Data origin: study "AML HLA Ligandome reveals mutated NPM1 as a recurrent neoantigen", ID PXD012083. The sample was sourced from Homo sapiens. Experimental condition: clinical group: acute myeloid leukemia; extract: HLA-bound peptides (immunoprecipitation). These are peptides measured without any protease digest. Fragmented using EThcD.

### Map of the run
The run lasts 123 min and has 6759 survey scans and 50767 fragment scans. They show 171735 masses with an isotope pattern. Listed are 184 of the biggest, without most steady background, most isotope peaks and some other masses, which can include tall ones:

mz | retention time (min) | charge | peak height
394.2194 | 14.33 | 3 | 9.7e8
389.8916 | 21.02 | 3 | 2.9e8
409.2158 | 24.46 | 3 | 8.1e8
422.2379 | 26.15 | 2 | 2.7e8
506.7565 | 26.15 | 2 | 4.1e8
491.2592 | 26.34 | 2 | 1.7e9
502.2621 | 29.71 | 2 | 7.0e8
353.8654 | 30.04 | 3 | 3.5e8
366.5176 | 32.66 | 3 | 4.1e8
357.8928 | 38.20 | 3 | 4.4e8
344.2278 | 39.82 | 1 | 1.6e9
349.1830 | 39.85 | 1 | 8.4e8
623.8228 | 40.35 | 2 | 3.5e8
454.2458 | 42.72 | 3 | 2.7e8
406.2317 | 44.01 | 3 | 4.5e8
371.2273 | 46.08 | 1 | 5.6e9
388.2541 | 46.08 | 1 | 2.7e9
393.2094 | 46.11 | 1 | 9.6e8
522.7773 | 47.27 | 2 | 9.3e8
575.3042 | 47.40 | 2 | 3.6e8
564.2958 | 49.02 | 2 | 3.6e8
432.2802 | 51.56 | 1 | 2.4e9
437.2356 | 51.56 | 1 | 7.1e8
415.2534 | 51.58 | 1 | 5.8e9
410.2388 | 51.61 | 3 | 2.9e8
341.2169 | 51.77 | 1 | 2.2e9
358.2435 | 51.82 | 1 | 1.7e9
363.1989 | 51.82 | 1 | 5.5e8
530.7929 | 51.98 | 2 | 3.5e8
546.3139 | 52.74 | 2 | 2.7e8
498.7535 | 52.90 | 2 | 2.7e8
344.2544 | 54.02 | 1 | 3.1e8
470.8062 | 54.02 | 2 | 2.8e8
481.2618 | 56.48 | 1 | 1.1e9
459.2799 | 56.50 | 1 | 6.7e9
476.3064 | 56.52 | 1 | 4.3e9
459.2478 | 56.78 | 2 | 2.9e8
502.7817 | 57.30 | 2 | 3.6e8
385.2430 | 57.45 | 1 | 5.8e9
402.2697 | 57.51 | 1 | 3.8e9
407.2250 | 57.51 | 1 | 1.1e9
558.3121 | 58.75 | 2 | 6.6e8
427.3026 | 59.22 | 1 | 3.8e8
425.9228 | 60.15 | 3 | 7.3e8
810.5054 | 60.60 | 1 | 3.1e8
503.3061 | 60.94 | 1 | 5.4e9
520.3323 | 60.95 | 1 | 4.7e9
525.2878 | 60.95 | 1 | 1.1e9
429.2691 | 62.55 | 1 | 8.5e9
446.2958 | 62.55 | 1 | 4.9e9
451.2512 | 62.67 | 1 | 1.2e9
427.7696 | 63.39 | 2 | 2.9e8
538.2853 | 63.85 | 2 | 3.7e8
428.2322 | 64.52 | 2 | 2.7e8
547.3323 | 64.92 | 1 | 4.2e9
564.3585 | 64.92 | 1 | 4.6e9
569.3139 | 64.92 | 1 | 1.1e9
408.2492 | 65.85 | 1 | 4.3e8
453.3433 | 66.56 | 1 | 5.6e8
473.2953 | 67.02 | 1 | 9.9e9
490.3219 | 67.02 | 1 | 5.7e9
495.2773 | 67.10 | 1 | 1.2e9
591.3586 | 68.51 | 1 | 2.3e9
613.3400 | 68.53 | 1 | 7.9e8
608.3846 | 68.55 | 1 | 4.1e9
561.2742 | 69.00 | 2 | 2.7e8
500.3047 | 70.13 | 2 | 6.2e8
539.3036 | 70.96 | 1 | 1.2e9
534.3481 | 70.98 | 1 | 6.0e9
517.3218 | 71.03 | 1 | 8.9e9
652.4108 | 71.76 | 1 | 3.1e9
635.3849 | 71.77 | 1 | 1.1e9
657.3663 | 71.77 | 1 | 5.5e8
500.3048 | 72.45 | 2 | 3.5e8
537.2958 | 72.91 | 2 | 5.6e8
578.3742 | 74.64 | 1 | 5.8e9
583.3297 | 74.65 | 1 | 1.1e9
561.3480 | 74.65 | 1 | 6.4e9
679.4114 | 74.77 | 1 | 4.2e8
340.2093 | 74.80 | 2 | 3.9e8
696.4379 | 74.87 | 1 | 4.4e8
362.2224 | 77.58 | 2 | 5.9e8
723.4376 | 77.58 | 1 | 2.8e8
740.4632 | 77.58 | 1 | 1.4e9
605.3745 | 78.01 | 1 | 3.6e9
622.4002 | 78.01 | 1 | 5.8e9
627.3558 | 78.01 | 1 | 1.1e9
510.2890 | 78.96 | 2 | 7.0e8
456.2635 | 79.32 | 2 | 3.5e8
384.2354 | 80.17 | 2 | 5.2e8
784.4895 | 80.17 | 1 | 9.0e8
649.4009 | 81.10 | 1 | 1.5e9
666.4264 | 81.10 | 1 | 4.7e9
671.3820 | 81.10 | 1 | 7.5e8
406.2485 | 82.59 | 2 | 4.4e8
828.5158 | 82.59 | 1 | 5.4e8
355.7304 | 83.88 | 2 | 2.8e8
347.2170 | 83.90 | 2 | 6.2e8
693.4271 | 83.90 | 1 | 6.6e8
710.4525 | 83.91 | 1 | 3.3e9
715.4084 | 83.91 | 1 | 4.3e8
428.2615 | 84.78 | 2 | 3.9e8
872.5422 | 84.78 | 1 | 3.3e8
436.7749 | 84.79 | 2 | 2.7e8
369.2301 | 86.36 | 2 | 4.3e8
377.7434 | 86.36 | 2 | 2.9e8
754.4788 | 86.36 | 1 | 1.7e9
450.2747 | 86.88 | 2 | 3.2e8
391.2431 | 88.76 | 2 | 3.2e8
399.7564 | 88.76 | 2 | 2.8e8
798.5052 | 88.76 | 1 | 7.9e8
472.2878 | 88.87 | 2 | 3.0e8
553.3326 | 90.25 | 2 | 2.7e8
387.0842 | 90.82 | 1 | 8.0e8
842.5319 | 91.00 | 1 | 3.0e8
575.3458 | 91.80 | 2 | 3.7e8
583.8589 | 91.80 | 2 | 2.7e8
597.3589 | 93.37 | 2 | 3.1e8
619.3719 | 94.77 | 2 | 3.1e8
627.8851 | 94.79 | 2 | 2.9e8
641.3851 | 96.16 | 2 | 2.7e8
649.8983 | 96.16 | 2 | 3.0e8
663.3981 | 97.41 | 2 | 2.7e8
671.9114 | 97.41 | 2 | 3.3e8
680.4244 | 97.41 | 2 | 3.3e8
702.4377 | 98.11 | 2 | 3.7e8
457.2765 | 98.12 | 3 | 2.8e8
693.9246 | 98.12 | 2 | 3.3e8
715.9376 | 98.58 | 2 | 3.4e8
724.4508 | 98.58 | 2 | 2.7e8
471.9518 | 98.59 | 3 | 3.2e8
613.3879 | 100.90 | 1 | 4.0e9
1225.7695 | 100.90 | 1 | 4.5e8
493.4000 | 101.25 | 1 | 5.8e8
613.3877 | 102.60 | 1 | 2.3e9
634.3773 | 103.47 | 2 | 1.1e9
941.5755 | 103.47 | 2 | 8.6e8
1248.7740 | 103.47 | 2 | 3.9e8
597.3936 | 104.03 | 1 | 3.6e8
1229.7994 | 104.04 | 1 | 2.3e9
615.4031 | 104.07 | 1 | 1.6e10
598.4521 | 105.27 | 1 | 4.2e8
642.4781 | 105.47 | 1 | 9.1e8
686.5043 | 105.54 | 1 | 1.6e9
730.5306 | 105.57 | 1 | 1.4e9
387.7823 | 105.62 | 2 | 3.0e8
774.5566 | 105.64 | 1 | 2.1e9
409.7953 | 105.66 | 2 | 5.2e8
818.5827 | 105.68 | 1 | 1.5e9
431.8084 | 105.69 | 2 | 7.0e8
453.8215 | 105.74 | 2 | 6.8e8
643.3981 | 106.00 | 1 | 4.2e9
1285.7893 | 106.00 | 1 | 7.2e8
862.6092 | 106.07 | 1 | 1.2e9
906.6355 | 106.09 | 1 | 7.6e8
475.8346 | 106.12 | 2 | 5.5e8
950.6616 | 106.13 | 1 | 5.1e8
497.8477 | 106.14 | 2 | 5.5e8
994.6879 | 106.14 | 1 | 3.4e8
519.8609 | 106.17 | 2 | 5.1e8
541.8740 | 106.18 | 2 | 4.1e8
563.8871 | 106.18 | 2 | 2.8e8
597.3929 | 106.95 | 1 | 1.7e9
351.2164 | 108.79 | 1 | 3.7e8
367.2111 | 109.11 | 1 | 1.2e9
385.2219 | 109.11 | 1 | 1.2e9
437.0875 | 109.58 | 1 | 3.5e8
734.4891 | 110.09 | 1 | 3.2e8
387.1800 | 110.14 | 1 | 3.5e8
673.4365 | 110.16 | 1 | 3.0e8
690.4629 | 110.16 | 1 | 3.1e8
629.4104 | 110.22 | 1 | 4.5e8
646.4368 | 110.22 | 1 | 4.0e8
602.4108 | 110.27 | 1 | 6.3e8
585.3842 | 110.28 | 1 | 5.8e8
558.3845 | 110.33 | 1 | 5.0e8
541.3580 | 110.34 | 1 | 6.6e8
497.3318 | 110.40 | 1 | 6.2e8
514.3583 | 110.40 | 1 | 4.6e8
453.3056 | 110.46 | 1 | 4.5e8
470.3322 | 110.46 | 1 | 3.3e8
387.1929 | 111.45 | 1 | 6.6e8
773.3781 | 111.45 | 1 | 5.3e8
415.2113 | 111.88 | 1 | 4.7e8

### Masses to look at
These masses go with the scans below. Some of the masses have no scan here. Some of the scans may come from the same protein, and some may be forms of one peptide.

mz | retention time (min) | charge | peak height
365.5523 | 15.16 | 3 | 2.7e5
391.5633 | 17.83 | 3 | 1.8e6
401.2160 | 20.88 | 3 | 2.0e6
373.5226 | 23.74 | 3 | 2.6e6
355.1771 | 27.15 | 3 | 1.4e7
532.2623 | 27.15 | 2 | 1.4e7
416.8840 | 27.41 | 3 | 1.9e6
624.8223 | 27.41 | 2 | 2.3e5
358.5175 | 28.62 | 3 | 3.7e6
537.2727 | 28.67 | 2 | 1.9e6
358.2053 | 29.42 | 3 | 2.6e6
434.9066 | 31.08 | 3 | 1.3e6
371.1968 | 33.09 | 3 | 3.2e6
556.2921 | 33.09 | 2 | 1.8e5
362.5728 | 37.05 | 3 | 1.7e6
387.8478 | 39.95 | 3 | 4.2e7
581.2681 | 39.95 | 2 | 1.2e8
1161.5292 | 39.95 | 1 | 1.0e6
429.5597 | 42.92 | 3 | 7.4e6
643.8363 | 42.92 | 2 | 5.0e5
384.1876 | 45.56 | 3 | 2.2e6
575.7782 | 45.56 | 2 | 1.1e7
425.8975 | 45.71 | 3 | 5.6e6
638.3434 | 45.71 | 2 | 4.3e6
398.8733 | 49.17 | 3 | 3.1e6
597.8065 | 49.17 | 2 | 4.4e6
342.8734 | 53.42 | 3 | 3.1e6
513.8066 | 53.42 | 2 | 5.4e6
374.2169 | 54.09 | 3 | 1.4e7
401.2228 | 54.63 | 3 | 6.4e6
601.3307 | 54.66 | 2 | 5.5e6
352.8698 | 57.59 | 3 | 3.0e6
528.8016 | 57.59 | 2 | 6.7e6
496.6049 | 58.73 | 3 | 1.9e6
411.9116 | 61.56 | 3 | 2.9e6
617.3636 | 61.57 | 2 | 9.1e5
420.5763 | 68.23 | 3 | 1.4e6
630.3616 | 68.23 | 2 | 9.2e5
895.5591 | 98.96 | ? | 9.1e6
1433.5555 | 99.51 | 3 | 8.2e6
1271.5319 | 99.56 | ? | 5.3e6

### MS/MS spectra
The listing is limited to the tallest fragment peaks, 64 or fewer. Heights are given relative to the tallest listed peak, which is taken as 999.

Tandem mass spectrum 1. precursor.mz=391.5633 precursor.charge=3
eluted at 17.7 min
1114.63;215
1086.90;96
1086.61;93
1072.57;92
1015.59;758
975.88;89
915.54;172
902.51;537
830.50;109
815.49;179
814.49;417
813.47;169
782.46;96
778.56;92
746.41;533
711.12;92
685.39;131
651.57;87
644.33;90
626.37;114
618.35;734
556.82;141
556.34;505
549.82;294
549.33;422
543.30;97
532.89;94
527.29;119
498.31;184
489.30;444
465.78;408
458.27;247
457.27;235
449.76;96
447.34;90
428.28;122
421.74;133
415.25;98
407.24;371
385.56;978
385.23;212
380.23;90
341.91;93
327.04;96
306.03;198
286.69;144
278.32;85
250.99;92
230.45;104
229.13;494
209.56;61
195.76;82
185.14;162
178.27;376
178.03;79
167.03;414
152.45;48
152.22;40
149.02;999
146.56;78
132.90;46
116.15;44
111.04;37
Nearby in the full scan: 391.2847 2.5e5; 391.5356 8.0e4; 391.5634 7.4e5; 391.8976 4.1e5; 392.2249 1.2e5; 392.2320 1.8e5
First choice: EITKEQRLR - 99%
Source protein: DISP complex protein LRCH3 (LRCH3, Q96II8)
Assignments: 385.56 = precursor-H2O^3; 1015.59 = c8; 618.35 = c5; 902.51 = c7; 746.41 = c6; 556.34 = z4; 489.30 = c4; 814.49 = z6+H; 465.78 = y7^2; 407.24 = z6^2; 457.27 = y7-NH3^2; 915.54 = z7+H; 813.47 = z6; 286.69 = y4^2; 685.39 = z5; 428.28 = z3; 527.29 = internal-EQRL; 415.25 = y6^2

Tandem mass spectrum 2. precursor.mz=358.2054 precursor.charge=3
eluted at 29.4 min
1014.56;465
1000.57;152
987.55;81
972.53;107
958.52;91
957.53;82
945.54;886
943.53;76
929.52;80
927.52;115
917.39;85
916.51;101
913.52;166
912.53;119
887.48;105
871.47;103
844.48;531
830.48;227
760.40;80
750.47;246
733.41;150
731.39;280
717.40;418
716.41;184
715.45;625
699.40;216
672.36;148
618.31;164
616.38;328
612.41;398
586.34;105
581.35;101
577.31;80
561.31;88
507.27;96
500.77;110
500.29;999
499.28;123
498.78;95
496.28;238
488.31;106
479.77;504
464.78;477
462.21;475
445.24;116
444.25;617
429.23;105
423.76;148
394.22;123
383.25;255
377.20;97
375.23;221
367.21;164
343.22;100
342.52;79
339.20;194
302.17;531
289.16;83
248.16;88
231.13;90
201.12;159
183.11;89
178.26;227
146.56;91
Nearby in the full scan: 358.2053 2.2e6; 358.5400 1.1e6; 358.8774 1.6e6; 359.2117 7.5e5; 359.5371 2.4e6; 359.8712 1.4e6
First choice: GSYHRIRAL - 99%
Source protein: Nuclear pore membrane glycoprotein 210 (NUP210, Q8TEM1)
Assignments: 444.25 = c7^2; 479.77 = c8^2; 464.78 = y7^2; 462.21 = c4; 612.41 = z5; 731.39 = c6; 383.25 = y6^2; 750.47 = z6+H; 375.23 = z6^2; 339.20 = y8^3; 618.31 = c5; 1000.57 = z8+H; 499.28 = y8-H2O^2; 912.53 = z7; 887.48 = c7; 343.22 = z3; 958.52 = c8; 957.53 = c8-H

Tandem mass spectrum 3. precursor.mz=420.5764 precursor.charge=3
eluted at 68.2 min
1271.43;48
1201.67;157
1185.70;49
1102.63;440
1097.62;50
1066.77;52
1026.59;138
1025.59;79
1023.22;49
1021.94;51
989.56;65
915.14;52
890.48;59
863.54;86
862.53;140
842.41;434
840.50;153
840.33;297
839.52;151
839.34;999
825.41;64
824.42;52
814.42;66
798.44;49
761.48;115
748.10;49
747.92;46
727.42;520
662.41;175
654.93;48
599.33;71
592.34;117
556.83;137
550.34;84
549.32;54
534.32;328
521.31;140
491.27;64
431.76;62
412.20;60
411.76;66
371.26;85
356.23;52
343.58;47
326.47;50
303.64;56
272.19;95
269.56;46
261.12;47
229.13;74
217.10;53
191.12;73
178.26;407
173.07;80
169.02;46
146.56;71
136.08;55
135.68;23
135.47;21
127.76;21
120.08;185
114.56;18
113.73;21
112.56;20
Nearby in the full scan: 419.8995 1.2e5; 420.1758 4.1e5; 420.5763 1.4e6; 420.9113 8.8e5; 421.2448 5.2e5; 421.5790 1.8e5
First choice: FAYTVKYVLR - 99%
Source protein: Ubiquitin-conjugating enzyme E2 J2 (UBE2J2, Q8N2K1)
Assignments: 727.42 = c6; 1102.63 = c9; 534.32 = z4; 120.08 = immonium F; 662.41 = z5; 521.31 = y8^2; 862.53 = z7; 1026.59 = z8+H; 556.83 = y9^2; 761.48 = z6; 272.19 = z2; 863.54 = z7+H; 371.26 = z3; 550.34 = y4; 1025.59 = z8; 191.12 = a2; 599.33 = c5; 989.56 = c8; 431.76 = z7^2; 890.48 = c7; 136.08 = immonium Y

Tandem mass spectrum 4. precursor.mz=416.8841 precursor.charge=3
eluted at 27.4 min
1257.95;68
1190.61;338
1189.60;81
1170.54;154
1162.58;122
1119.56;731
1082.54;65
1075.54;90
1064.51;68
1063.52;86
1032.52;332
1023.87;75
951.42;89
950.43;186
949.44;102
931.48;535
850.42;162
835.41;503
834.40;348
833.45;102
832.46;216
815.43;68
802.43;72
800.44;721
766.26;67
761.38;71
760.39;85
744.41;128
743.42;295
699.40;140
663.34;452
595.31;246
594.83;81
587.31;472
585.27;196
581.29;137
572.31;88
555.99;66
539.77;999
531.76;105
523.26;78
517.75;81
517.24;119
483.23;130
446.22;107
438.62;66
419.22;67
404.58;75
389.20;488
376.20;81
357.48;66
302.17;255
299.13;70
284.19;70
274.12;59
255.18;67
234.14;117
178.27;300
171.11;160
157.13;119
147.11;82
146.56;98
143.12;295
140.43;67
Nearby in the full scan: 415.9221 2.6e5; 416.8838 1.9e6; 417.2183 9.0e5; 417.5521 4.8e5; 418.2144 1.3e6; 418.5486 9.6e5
First choice: AVIDNGRGMTSK - 99%
Source protein: Structural maintenance of chromosomes flexible hinge domain-containing protein 1 (SMCHD1, A6NHR9)
Assignments: 539.77 = y10^2; 1119.56 = c11; 800.44 = c8; 931.48 = c9; 835.41 = z8+H; 587.31 = c6; 663.34 = z6; 834.40 = z8; 1032.52 = c10; 143.12 = a2; 743.42 = c7; 950.43 = z9+H; 850.42 = y8; 171.11 = b2; 581.29 = z11^2; 483.23 = y9^2; 1162.58 = z11+H; 234.14 = y2; 446.22 = internal-RGMT; 531.76 = z10^2; 1063.52 = z10+H; 147.11 = y1; 523.26 = y5; 284.19 = b3

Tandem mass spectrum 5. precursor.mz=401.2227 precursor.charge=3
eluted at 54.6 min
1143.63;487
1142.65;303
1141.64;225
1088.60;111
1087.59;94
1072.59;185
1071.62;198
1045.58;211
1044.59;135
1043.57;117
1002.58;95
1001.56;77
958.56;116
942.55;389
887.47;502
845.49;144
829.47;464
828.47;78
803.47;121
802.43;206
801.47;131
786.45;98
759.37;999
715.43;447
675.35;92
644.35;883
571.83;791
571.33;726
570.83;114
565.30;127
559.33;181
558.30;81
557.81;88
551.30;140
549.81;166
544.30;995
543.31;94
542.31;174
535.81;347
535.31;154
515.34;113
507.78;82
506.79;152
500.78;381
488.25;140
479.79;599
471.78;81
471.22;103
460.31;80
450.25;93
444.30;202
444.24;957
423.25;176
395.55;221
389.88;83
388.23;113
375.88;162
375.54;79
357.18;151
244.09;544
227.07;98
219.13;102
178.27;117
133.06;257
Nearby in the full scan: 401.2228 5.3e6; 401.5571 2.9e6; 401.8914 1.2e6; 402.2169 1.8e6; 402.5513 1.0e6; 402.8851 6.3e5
First choice: DQLNRDKLSL - 99%
Source protein: Centriolin (CNTRL, Q7Z7A1)
Assignments: 759.37 = c6; 544.30 = c9^2; 444.24 = c7^2; 644.35 = c5; 479.79 = y8^2; 244.09 = b2; 887.47 = c7; 829.47 = z7; 715.43 = z6; 942.55 = z8; 500.78 = c8^2; 535.81 = z9^2; 133.06 = c1; 395.55 = precursor-NH3^3; 444.30 = z4; 1071.62 = z9+H; 559.33 = z5; 423.25 = y7^2; 535.31 = y9-NH3^2; 357.18 = b3; 845.49 = y7; 488.25 = c4; 958.56 = y8; 471.22 = b4; 219.13 = y2; 227.07 = b2-NH3; 1087.59 = c9; 471.78 = z8^2; 460.31 = y4

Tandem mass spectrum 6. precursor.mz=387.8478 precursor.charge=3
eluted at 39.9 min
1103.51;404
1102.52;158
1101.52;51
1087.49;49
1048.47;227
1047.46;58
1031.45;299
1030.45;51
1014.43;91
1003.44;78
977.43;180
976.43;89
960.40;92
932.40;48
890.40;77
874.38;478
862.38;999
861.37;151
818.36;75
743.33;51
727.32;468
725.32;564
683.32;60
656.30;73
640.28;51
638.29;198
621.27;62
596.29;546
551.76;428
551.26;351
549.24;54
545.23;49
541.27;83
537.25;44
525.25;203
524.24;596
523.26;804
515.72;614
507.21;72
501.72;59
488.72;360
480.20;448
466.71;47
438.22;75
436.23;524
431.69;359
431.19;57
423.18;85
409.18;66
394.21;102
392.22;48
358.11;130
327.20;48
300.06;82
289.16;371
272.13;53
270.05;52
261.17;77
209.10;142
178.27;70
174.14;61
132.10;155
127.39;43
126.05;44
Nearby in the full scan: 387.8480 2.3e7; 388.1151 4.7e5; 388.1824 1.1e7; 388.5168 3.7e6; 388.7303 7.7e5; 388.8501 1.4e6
First choice: DRFSDSHNAL - 99%
Source protein: Nuclear pore membrane glycoprotein 210 (NUP210, Q8TEM1)
Assignments: 862.38 = c7; 523.26 = c4; 515.72 = b9^2; 524.24 = c9^2; 725.32 = c6; 436.23 = c3; 874.38 = z8; 727.32 = z7; 480.20 = b8^2; 289.16 = c2; 488.72 = c8^2; 431.69 = c7^2; 525.25 = z5; 638.29 = c5; 132.10 = y1; 861.37 = c7-H; 976.43 = c8; 423.18 = b7^2; 541.27 = y5; 890.40 = y8; 438.22 = z4; 656.30 = y6; 621.27 = b5; 1047.46 = c9; 272.13 = b2; 640.28 = z6; 743.33 = y7

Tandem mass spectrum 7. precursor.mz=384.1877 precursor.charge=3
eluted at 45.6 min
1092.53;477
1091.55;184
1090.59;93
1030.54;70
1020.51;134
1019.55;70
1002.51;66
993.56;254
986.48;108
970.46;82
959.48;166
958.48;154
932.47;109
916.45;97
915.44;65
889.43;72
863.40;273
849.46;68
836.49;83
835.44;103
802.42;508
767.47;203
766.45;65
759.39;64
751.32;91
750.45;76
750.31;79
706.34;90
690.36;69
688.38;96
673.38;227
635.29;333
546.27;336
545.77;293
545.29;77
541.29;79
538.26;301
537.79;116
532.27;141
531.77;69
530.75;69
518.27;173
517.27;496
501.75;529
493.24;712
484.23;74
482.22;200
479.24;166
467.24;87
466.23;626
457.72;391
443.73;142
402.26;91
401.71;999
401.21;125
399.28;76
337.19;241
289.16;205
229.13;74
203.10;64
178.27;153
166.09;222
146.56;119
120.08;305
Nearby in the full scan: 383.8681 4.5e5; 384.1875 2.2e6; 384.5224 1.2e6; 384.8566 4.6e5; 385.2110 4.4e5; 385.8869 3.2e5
First choice: DRLDREEAF - 99%
Source protein: E3 ubiquitin-protein ligase RLIM (RLIM, Q9NVW2)
Assignments: 401.71 = c6^2; 493.24 = b8^2; 466.23 = c7^2; 501.75 = c8^2; 802.42 = c6; 517.27 = c4; 457.72 = b7^2; 635.29 = z5; 120.08 = immonium F; 863.40 = z7; 337.19 = c5^2; 673.38 = c5; 166.09 = y1; 289.16 = c2; 518.27 = y8^2; 1020.51 = z8+H; 750.31 = z6; 484.23 = b8-H2O^2

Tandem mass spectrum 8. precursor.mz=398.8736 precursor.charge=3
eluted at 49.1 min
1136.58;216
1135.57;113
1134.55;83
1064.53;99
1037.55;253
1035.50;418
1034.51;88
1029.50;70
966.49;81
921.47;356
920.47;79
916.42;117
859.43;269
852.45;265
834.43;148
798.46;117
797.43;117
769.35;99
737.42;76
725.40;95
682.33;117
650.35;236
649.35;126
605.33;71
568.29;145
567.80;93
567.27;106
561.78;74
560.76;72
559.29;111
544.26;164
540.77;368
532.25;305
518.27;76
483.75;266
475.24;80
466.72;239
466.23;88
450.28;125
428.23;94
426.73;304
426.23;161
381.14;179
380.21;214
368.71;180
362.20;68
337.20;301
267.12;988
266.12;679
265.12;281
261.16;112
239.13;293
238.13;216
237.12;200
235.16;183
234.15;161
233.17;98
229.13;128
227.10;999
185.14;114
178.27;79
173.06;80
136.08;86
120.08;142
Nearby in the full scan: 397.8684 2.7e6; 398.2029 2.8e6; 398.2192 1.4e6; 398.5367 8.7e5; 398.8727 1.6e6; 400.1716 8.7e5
First choice: YRLMRDNNL - 99%
Source protein: E3 ubiquitin-protein ligase RLIM (RLIM, Q9NVW2)
Assignments: 540.77 = c8^2; 532.25 = b8^2; 426.73 = c6^2; 337.20 = c2; 859.43 = z7; 483.75 = c7^2; 852.45 = c6; 466.72 = b7-NH3^2; 450.28 = c3; 466.23 = b7-H2O^2; 136.08 = immonium Y; 966.49 = c7; 475.24 = b7^2; 737.42 = c5

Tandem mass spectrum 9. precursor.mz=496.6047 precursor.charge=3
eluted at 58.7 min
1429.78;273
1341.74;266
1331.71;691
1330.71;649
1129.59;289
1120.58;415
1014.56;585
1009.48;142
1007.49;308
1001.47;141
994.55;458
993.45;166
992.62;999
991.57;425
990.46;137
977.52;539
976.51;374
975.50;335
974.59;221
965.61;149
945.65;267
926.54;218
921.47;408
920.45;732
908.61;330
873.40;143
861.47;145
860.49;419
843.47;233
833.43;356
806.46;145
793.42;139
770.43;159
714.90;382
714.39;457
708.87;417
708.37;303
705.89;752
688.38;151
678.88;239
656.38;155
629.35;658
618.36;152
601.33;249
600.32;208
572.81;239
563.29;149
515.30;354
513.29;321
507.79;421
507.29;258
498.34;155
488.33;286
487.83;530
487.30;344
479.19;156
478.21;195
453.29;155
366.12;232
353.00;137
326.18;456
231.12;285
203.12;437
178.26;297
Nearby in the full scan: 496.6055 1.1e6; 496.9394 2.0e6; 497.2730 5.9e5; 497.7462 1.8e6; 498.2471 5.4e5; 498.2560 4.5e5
First choice: MVIDSRNSSILPR - 99%
Source protein: Sorting and assembly machinery component 50 homolog (SAMM50, Q9Y512)
Assignments: 920.45 = c8; 1331.71 = c12 isotope; 629.35 = y11^2; 1330.71 = c12; 326.18 = b3-H2O; 203.12 = a2; 1120.58 = c10; 833.43 = c7; 515.30 = y9^2; 1007.49 = c9; 231.12 = b2; 507.29 = z9^2; 678.88 = y12^2; 572.81 = y10^2; 926.54 = z8; 770.43 = z7; 498.34 = y4; 656.38 = z6; 563.29 = c5; 990.46 = b9

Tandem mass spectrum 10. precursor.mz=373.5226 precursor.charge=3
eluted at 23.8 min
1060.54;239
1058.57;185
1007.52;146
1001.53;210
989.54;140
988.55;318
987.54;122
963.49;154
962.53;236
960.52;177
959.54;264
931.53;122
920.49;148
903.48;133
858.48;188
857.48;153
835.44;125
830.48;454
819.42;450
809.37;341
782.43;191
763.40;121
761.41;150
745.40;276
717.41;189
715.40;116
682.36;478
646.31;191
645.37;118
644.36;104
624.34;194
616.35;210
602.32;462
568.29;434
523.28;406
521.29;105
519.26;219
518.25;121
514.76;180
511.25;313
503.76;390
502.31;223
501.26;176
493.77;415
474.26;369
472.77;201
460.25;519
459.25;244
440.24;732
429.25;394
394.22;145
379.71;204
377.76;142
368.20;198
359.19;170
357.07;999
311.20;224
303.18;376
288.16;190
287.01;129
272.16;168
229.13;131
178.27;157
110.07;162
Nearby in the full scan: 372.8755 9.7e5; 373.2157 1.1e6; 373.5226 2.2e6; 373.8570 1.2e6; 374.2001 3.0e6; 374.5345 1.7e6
First choice: HRYQRVEM - 99%
Source protein: Ectopic P granules protein 5 homolog (EPG5, Q9HCE0)
Assignments: 602.32 = c4; 493.77 = c7^2; 429.25 = c6^2; 474.26 = c3; 809.37 = z6; 311.20 = c2; 519.26 = z4+H; 379.71 = c5^2; 646.31 = z5; 110.07 = immonium H; 963.49 = y7-H2O; 857.48 = c6; 518.25 = z4

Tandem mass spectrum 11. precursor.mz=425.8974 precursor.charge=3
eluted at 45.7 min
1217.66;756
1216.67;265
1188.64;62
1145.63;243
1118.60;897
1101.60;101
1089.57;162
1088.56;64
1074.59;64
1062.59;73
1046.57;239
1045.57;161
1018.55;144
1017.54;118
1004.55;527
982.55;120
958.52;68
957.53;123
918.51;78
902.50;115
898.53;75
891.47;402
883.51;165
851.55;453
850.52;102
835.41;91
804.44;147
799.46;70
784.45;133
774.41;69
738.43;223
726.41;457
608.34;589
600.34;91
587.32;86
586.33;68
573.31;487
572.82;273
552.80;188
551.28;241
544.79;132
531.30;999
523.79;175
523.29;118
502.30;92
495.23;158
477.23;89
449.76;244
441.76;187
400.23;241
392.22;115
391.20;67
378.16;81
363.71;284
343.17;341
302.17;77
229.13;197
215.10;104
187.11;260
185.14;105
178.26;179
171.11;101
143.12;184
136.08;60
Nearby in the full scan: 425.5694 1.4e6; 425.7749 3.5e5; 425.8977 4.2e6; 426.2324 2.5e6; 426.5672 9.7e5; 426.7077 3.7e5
First choice: DVYVGRPSLNR - 99%
Source protein: Beta-1,3-N-acetylglucosaminyltransferase manic fringe (MFNG, O00587)
Assignments: 531.30 = y9^2; 1118.60 = c10; 1004.55 = c9; 726.41 = z6; 891.47 = c8; 363.71 = z6^2; 572.82 = z10^2; 187.11 = a2; 449.76 = y8^2; 400.23 = y7^2; 551.28 = c5; 1046.57 = z9+H; 441.76 = z8^2; 1045.57 = z9; 804.44 = c7; 784.45 = z7+H; 523.29 = z9^2; 392.22 = z7^2; 215.10 = b2; 477.23 = b4; 378.16 = b3; 898.53 = y8; 799.46 = y7; 586.33 = y5; 136.08 = immonium Y

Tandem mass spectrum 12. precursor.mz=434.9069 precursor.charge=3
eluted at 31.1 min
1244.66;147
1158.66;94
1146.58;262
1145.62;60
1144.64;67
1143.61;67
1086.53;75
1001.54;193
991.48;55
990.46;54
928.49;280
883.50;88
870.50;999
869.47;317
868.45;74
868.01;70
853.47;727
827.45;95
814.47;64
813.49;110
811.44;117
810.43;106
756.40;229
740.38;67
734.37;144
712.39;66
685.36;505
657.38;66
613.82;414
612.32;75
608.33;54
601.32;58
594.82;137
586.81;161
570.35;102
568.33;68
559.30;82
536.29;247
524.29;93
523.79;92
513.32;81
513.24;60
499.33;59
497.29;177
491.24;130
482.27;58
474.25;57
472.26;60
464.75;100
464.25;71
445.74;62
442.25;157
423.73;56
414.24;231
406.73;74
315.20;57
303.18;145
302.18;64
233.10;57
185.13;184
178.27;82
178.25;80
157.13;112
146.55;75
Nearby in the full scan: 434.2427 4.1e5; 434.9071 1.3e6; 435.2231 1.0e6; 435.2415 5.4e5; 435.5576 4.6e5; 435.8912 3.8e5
First choice: ERMGRSRGVAAL - 99%
Source protein: Acetyl-CoA acetyltransferase, cytosolic (ACAT2, Q9BWD1)
Assignments: 870.50 = z9; 414.24 = z5; 1001.54 = z10; 185.13 = y2-H2O; 303.18 = c2; 734.37 = c6; 594.82 = c11^2; 491.24 = c4; 813.49 = z8; 570.35 = z6; 1158.66 = z11+H; 524.29 = c9^2 isotope; 523.79 = c9^2; 559.30 = c10^2; 406.73 = y8-NH3^2; 657.38 = z7; 445.74 = c7^2; 474.25 = c8^2

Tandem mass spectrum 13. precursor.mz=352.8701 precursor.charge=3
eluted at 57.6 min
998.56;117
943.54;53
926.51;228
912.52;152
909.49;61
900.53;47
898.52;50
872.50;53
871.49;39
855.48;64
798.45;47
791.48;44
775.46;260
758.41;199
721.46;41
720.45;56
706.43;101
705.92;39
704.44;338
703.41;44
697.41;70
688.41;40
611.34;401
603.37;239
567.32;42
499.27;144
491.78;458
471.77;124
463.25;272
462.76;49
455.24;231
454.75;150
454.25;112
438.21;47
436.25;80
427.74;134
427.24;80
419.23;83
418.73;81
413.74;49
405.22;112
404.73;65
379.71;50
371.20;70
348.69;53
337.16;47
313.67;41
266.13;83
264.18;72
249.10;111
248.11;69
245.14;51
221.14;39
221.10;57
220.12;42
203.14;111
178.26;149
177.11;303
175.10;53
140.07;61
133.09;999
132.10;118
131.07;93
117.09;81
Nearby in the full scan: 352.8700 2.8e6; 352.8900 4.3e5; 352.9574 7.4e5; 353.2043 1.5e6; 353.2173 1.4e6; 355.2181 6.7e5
First choice: QHATRFIAL - 99%
Source protein: CWF19-like protein 1 (CWF19L1, Q69YN2)
Assignments: 611.34 = c5; 463.25 = b8^2; 775.46 = z7; 603.37 = z5; 455.24 = c4; 758.41 = c6; 912.52 = z8; 427.74 = b7^2; 471.77 = c8^2; 132.10 = y1; 405.22 = internal-TRF; 454.25 = b8-H2O^2; 203.14 = y2; 249.10 = b2-NH3; 266.13 = b2; 419.23 = b7-NH3^2; 418.73 = b7-H2O^2; 436.25 = c7^2; 371.20 = b6^2; 248.11 = b2-H2O; 720.45 = y6; 379.71 = c6^2; 337.16 = b3; 438.21 = b4; 703.41 = y6-NH3; 791.48 = y7; 871.49 = c7

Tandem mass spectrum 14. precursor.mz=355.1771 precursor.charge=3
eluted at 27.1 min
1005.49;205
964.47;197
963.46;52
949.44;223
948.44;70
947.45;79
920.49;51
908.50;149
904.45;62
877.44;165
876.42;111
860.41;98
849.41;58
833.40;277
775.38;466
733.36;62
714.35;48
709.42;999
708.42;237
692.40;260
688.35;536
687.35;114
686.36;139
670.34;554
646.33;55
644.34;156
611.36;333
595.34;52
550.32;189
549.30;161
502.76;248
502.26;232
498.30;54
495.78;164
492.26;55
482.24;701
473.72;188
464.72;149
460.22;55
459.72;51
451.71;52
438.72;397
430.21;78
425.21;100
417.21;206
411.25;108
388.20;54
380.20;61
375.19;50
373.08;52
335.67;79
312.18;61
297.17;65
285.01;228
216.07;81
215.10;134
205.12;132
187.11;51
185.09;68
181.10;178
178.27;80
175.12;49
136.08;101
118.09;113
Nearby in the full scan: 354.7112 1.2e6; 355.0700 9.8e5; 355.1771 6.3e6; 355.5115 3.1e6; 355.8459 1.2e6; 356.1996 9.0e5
First choice: VDYHRSTSV - 99%
Source protein: Growth factor receptor-bound protein 2 (GRB2, P62993)
Assignments: 482.24 = c8^2; 670.34 = z6; 688.35 = c5; 775.38 = c6; 438.72 = c7^2; 833.40 = z7; 949.44 = z8+H; 417.21 = z7^2; 473.72 = b8^2; 549.30 = y5; 464.72 = b8-H2O^2; 686.36 = y6; 215.10 = b2; 205.12 = y2; 118.09 = y1; 876.42 = c7; 136.08 = immonium Y; 425.21 = y7^2; 335.67 = z6^2; 430.21 = b7^2; 948.44 = z8; 849.41 = y7; 388.20 = c6^2; 963.46 = c8; 187.11 = a2; 375.19 = y4-H2O

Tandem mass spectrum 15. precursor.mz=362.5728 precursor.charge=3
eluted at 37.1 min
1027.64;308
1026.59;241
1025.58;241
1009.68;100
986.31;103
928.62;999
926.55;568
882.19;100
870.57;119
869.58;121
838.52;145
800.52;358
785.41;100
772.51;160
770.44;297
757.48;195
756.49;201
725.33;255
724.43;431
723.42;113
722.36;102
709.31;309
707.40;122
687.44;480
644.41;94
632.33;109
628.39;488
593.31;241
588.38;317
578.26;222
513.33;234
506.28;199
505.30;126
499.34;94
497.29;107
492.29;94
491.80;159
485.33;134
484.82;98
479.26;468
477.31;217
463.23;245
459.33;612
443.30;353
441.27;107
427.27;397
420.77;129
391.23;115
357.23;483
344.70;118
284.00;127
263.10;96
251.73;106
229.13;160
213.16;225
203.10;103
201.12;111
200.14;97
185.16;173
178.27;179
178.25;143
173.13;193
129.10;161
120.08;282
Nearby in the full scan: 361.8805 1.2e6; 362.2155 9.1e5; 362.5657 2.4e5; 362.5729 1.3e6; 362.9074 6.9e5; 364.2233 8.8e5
First choice: TVIKEVLKR - 99%
Source protein: Acetyl-CoA acetyltransferase, cytosolic (ACAT2, Q9BWD1)
Assignments: 928.62 = c8; 459.33 = c4; 628.39 = z5; 687.44 = c6; 800.52 = c7; 443.30 = y7^2; 588.38 = c5; 756.49 = z6; 173.13 = a2; 772.51 = y6; 869.58 = z7; 201.12 = b2; 484.82 = z8^2; 200.14 = y3-NH3^2; 499.34 = z4; 644.41 = y5

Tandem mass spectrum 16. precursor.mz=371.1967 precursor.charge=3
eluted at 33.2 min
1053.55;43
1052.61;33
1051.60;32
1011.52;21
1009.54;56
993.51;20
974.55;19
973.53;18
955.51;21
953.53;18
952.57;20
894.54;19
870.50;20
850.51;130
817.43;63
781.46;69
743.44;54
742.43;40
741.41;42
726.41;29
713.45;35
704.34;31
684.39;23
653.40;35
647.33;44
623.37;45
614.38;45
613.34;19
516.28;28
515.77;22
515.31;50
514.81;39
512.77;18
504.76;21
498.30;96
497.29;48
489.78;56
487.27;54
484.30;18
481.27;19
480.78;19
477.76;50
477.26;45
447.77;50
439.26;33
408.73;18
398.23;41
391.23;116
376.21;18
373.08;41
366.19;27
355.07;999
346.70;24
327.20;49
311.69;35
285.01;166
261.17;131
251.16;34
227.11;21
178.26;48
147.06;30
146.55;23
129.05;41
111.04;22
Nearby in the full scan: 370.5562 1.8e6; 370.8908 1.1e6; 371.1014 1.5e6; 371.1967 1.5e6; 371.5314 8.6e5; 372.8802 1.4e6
First choice: SAWERGLRH - 90%
Source protein: Zinc finger CCCH domain-containing protein 18 (ZC3H18, Q86VM9)
Assignments: 817.43 = c7; 1009.54 = z8+H; 487.27 = c8^2; 477.76 = y7^2 isotope; 477.26 = y7^2; 623.37 = z5+H; 647.33 = c5; 311.69 = z5^2; 704.34 = c6; 504.76 = z8^2; 512.77 = y8^2; 376.21 = z6^2; 973.53 = c8

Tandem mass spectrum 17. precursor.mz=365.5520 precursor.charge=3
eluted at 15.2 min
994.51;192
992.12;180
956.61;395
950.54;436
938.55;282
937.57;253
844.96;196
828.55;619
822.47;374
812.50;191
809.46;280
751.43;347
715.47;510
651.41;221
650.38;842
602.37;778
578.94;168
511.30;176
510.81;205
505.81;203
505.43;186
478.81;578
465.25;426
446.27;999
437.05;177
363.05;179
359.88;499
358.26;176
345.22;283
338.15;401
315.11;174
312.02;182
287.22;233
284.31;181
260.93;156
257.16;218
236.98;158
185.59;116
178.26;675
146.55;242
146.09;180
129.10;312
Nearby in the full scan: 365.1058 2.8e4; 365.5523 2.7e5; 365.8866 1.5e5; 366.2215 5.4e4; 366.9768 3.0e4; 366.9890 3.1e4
First choice: KQATRILQH - 99%
Source protein: Uncharacterized protein C5orf34 (C5orf34, Q96MH7)
Assignments: 446.27 = c4; 650.38 = z5; 602.37 = c5; 828.55 = c7; 478.81 = c8^2; 715.47 = c6; 359.88 = precursor-NH3^3; 950.54 = z8; 956.61 = c8; 822.47 = z7; 751.43 = z6; 345.22 = c3; 257.16 = b2

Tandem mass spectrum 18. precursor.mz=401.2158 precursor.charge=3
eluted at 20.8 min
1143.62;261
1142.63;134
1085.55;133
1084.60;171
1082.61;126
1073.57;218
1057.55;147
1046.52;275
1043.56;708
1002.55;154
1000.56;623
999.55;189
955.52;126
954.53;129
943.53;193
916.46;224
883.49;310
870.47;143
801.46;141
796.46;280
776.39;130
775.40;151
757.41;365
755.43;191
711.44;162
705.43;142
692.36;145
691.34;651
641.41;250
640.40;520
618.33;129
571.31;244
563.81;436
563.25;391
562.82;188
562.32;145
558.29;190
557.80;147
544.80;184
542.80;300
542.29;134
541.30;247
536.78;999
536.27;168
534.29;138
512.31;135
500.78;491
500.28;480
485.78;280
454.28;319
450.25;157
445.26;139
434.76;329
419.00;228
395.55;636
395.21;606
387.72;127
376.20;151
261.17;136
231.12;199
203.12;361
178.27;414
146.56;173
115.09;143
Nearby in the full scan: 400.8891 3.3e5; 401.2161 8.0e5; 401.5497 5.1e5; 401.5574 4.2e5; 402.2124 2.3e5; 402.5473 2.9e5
First choice: EGFPDKQPRK - 99%
Source protein: Protein S100-A4 (S100A4, P26447)
Assignments: 536.78 = c9^2; 691.34 = c6; 395.55 = precursor-H2O^3 isotope; 1000.56 = z8+H; 395.21 = precursor-H2O^3; 640.40 = z5; 500.78 = z8^2 isotope; 500.28 = z8^2; 563.25 = c5; 434.76 = y7^2; 641.41 = z5+H; 916.46 = c8; 755.43 = z6; 999.55 = z8; 512.31 = z4

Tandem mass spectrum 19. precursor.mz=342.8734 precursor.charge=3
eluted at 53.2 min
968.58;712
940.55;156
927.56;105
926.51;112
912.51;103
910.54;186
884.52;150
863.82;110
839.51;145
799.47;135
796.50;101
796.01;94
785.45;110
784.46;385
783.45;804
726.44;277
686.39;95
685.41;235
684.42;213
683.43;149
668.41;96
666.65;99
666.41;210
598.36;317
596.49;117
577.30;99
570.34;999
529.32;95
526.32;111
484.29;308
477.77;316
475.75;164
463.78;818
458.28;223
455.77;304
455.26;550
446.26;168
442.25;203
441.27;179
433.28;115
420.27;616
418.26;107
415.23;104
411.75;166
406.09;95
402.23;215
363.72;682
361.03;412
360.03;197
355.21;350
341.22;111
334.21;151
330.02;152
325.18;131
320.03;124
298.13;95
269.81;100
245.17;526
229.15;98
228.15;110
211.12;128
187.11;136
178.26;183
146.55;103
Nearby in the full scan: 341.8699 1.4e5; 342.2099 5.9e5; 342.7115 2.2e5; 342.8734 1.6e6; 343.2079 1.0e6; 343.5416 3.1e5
First choice: ARLPDRLSV - 99%
Source protein: Structural maintenance of chromosomes flexible hinge domain-containing protein 1 (SMCHD1, A6NHR9)
Assignments: 570.34 = c5; 463.78 = c8^2; 783.45 = z7; 363.72 = c6^2; 420.27 = c7^2; 245.17 = c2; 355.21 = b6^2; 726.44 = c6; 458.28 = z4; 446.26 = b8-H2O^2; 411.75 = b7^2; 839.51 = c7; 187.11 = y2-H2O; 799.47 = y7; 211.12 = b2-NH3; 228.15 = b2; 686.39 = y6

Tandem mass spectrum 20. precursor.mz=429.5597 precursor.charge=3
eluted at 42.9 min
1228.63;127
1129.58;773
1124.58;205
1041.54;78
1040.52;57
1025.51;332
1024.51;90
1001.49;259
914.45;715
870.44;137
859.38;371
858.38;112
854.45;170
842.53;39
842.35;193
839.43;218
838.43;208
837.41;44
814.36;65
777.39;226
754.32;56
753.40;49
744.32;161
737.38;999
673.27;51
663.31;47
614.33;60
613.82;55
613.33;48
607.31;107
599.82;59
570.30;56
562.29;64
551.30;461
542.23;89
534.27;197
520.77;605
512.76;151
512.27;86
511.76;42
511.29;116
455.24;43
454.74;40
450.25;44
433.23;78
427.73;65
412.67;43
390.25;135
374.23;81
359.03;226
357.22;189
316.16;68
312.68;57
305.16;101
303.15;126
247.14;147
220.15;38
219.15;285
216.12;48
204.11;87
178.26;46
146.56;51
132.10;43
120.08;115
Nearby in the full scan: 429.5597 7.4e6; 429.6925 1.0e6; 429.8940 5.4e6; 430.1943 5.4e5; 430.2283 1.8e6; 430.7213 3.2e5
First choice: FVWTEPHSKR - 99%
Source protein: 60S ribosomal export protein NMD3 (NMD3, Q96D46)
Assignments: 737.38 = z6; 1129.58 = c9; 914.45 = c7; 520.77 = y8^2; 551.30 = c4; 1025.51 = z8+H; 219.15 = a2; 1001.49 = c8; 777.39 = c6; 839.43 = z7 isotope; 838.43 = z7; 1124.58 = z9+H; 534.27 = b4; 854.45 = y7; 512.76 = z8^2; 247.14 = b2; 390.25 = y3; 511.29 = z4; 120.08 = immonium F; 1024.51 = z8; 374.23 = z3; 433.23 = b3; 427.73 = y7^2; 562.29 = z9^2; 312.68 = y5^2; 1040.52 = y8; 570.30 = y9^2; 753.40 = y6; 663.31 = b5; 450.25 = c3; 837.41 = y7-NH3; 511.76 = y8-H2O^2

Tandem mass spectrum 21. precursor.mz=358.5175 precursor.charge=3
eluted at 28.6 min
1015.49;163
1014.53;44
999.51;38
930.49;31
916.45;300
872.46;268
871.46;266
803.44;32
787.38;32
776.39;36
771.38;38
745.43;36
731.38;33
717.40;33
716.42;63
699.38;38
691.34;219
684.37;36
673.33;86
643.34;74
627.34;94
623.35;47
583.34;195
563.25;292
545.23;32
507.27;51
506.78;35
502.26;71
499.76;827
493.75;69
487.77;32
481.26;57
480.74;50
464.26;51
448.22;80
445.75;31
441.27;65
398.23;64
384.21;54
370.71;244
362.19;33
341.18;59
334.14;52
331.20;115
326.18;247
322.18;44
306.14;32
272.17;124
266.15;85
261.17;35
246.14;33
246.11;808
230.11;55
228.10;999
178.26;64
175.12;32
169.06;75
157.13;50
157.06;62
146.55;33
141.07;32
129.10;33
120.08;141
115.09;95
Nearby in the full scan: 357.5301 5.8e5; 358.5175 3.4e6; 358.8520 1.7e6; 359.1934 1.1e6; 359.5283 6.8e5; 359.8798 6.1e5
Relative to scan 18, this peptide measures about 128.09 Da lighter. Shared peaks include scan 18's c5, c6 and c8. Moved by the same mass, divided by the ion's charge: that scan's y7^2 to 370.71 (y6^2 here), z6 to 627.34 (z5 here), z8 to 871.46 (z7 here).
First choice: EGFPDKQPR - 99%
Source protein: Protein S100-A4 (S100A4, P26447)
Assignments: 916.45 = c8; 563.25 = c5; 872.46 = z7+H; 871.46 = z7; 370.71 = y6^2; 691.34 = c6; 120.08 = immonium F; 272.17 = y2; 627.34 = z5; 448.22 = c4; 169.06 = b2-H2O; 341.18 = internal-PDK; 334.14 = b3; 322.18 = y5^2; 362.19 = y6-NH3^2; 306.14 = a3; 175.12 = y1

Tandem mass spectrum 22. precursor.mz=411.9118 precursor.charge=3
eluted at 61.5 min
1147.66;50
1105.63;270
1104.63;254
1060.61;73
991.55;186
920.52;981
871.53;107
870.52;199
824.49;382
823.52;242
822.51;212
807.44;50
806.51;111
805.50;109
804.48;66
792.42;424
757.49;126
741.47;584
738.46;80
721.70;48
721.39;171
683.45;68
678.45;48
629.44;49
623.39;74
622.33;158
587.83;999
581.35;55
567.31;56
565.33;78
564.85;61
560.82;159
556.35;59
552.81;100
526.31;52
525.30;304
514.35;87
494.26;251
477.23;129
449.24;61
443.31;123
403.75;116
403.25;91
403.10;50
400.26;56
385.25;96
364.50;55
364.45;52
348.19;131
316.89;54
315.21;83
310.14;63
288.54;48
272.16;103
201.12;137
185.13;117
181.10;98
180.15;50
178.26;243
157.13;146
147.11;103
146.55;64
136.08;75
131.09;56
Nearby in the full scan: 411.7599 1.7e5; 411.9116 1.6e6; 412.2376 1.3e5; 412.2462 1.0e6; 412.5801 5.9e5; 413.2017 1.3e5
First choice: LAYEQVAKALK - 99%
Source protein: Chloride intracellular channel protein 1 (CLIC1, O00299)
Assignments: 920.52 = c8; 741.47 = z7; 792.42 = c7; 525.30 = y9^2; 1105.63 = c10 isotope; 1104.63 = c10; 494.26 = c4; 870.52 = z8; 991.55 = c9; 721.39 = c6; 560.82 = y10^2; 622.33 = c5; 157.13 = a2; 348.19 = b3; 477.23 = b4; 757.49 = y7; 443.31 = z4; 185.13 = b2; 147.11 = y1; 552.81 = z10^2; 514.35 = z5; 315.21 = z3; 136.08 = immonium Y; 449.24 = a4; 131.09 = z1; 629.44 = y6

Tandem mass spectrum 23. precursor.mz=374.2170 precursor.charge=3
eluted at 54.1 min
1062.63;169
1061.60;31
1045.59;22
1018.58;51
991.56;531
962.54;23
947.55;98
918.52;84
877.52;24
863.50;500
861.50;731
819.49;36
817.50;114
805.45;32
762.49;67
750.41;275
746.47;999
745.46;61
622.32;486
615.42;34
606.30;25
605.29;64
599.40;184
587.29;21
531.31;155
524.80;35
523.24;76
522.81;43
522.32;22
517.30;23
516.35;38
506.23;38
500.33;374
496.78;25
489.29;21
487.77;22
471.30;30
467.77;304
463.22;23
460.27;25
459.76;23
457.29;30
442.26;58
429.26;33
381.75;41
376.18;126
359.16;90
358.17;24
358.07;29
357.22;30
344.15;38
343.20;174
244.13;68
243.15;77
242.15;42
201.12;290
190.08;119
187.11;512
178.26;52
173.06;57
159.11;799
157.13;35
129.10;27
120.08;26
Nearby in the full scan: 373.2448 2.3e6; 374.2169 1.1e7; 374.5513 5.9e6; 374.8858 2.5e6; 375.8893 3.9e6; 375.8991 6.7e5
First choice: SVGDFVKIQK - 99%
Source protein: Cilia- and flagella-associated protein 337 (CFAP337, Q8IV35)
Assignments: 746.47 = z6; 159.11 = a2; 861.50 = z7; 991.56 = c9; 187.11 = b2; 863.50 = c8; 622.32 = c6; 500.33 = z4; 467.77 = y8^2; 750.41 = c7; 599.40 = z5; 376.18 = c4; 359.16 = b4; 918.52 = z8; 244.13 = b3; 762.49 = y6; 605.29 = b6; 745.46 = y6-NH3; 173.06 = internal-GD; 242.15 = internal-IQ; 381.75 = y6^2; 506.23 = b5; 516.35 = y4; 615.42 = y5; 129.10 = y1-H2O; 120.08 = immonium F; 460.27 = z8^2 isotope; 877.52 = y7; 517.30 = y9^2; 459.76 = z8^2; 487.77 = b9^2; 587.29 = b6-H2O

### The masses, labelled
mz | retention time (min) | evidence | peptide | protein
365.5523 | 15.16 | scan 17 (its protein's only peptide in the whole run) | KQATRILQH | C5orf34 (rests on one peptide)
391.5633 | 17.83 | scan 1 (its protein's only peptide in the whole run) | EITKEQRLR | LRCH3 (rests on one peptide)
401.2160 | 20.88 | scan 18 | EGFPDKQPRK | S100A4
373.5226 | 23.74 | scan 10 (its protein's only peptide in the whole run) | HRYQRVEM | EPG5 (rests on one peptide)
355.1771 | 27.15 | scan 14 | VDYHRSTSV | GRB2
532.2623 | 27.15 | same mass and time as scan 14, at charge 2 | VDYHRSTSV | GRB2
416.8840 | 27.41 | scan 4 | AVIDNGRGMTSK | SMCHD1
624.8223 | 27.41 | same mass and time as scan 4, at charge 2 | AVIDNGRGMTSK | SMCHD1
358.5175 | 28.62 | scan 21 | EGFPDKQPR | S100A4
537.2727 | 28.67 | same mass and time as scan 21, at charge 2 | EGFPDKQPR | S100A4
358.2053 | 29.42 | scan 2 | GSYHRIRAL | NUP210
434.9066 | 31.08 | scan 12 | ERMGRSRGVAAL | ACAT2
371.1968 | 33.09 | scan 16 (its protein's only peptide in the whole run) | SAWERGLRH | ZC3H18 (rests on one peptide)
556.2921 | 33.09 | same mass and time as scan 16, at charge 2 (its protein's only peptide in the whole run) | SAWERGLRH | ZC3H18 (rests on one peptide)
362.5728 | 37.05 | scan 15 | TVIKEVLKR | ACAT2
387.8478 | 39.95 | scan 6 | DRFSDSHNAL | NUP210
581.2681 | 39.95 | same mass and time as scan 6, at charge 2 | DRFSDSHNAL | NUP210
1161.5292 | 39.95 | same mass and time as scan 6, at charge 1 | DRFSDSHNAL | NUP210
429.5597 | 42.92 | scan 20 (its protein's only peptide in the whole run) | FVWTEPHSKR | NMD3 (rests on one peptide)
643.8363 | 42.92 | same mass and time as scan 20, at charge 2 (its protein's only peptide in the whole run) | FVWTEPHSKR | NMD3 (rests on one peptide)
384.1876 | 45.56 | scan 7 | DRLDREEAF | RLIM
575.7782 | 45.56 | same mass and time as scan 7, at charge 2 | DRLDREEAF | RLIM
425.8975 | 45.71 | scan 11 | DVYVGRPSLNR | MFNG
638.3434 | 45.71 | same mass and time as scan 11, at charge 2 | DVYVGRPSLNR | MFNG
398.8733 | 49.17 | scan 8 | YRLMRDNNL | RLIM
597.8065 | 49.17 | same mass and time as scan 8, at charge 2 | YRLMRDNNL | RLIM
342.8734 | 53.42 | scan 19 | ARLPDRLSV | SMCHD1
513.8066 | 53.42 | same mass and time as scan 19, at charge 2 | ARLPDRLSV | SMCHD1
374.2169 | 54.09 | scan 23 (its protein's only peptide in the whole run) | SVGDFVKIQK | CFAP337 (rests on one peptide)
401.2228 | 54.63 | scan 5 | DQLNRDKLSL | CNTRL
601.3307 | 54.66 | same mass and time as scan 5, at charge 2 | DQLNRDKLSL | CNTRL
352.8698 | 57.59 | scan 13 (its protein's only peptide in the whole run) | QHATRFIAL | CWF19L1 (rests on one peptide)
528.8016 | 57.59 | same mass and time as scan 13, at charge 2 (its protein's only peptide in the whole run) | QHATRFIAL | CWF19L1 (rests on one peptide)
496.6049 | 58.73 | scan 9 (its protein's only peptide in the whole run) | MVIDSRNSSILPR | SAMM50 (rests on one peptide)
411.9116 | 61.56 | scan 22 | LAYEQVAKALK | CLIC1
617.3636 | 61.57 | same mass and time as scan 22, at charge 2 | LAYEQVAKALK | CLIC1
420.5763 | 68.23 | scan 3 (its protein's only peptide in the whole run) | FAYTVKYVLR | UBE2J2 (rests on one peptide)
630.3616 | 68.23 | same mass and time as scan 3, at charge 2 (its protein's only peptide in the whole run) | FAYTVKYVLR | UBE2J2 (rests on one peptide)
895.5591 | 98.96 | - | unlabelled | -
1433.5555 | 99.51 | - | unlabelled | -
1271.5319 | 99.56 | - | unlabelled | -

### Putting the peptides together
- Scans 2 and 6: 2 peptides of Nuclear pore membrane glycoprotein 210 (NUP210, Q8TEM1). These scans cover residues 168-177 and 406-414 of its 1887 residues.
- Scans 4 and 19: 2 peptides of Structural maintenance of chromosomes flexible hinge domain-containing protein 1 (SMCHD1, A6NHR9). These scans cover residues 181-192 and 687-695 of its 2005 residues.
- Scans 7 and 8: 2 peptides of E3 ubiquitin-protein ligase RLIM (RLIM, Q9NVW2). These scans cover residues 24-32 and 44-52 of its 624 residues.
- Scans 12 and 15: 2 peptides of Acetyl-CoA acetyltransferase, cytosolic (ACAT2, Q9BWD1). These scans cover residues 36-44 and 371-382 of its 397 residues.
- Scans 18 and 21: 2 peptides of Protein S100-A4 (S100A4, P26447). These scans cover residues 91-100 of its 101 residues.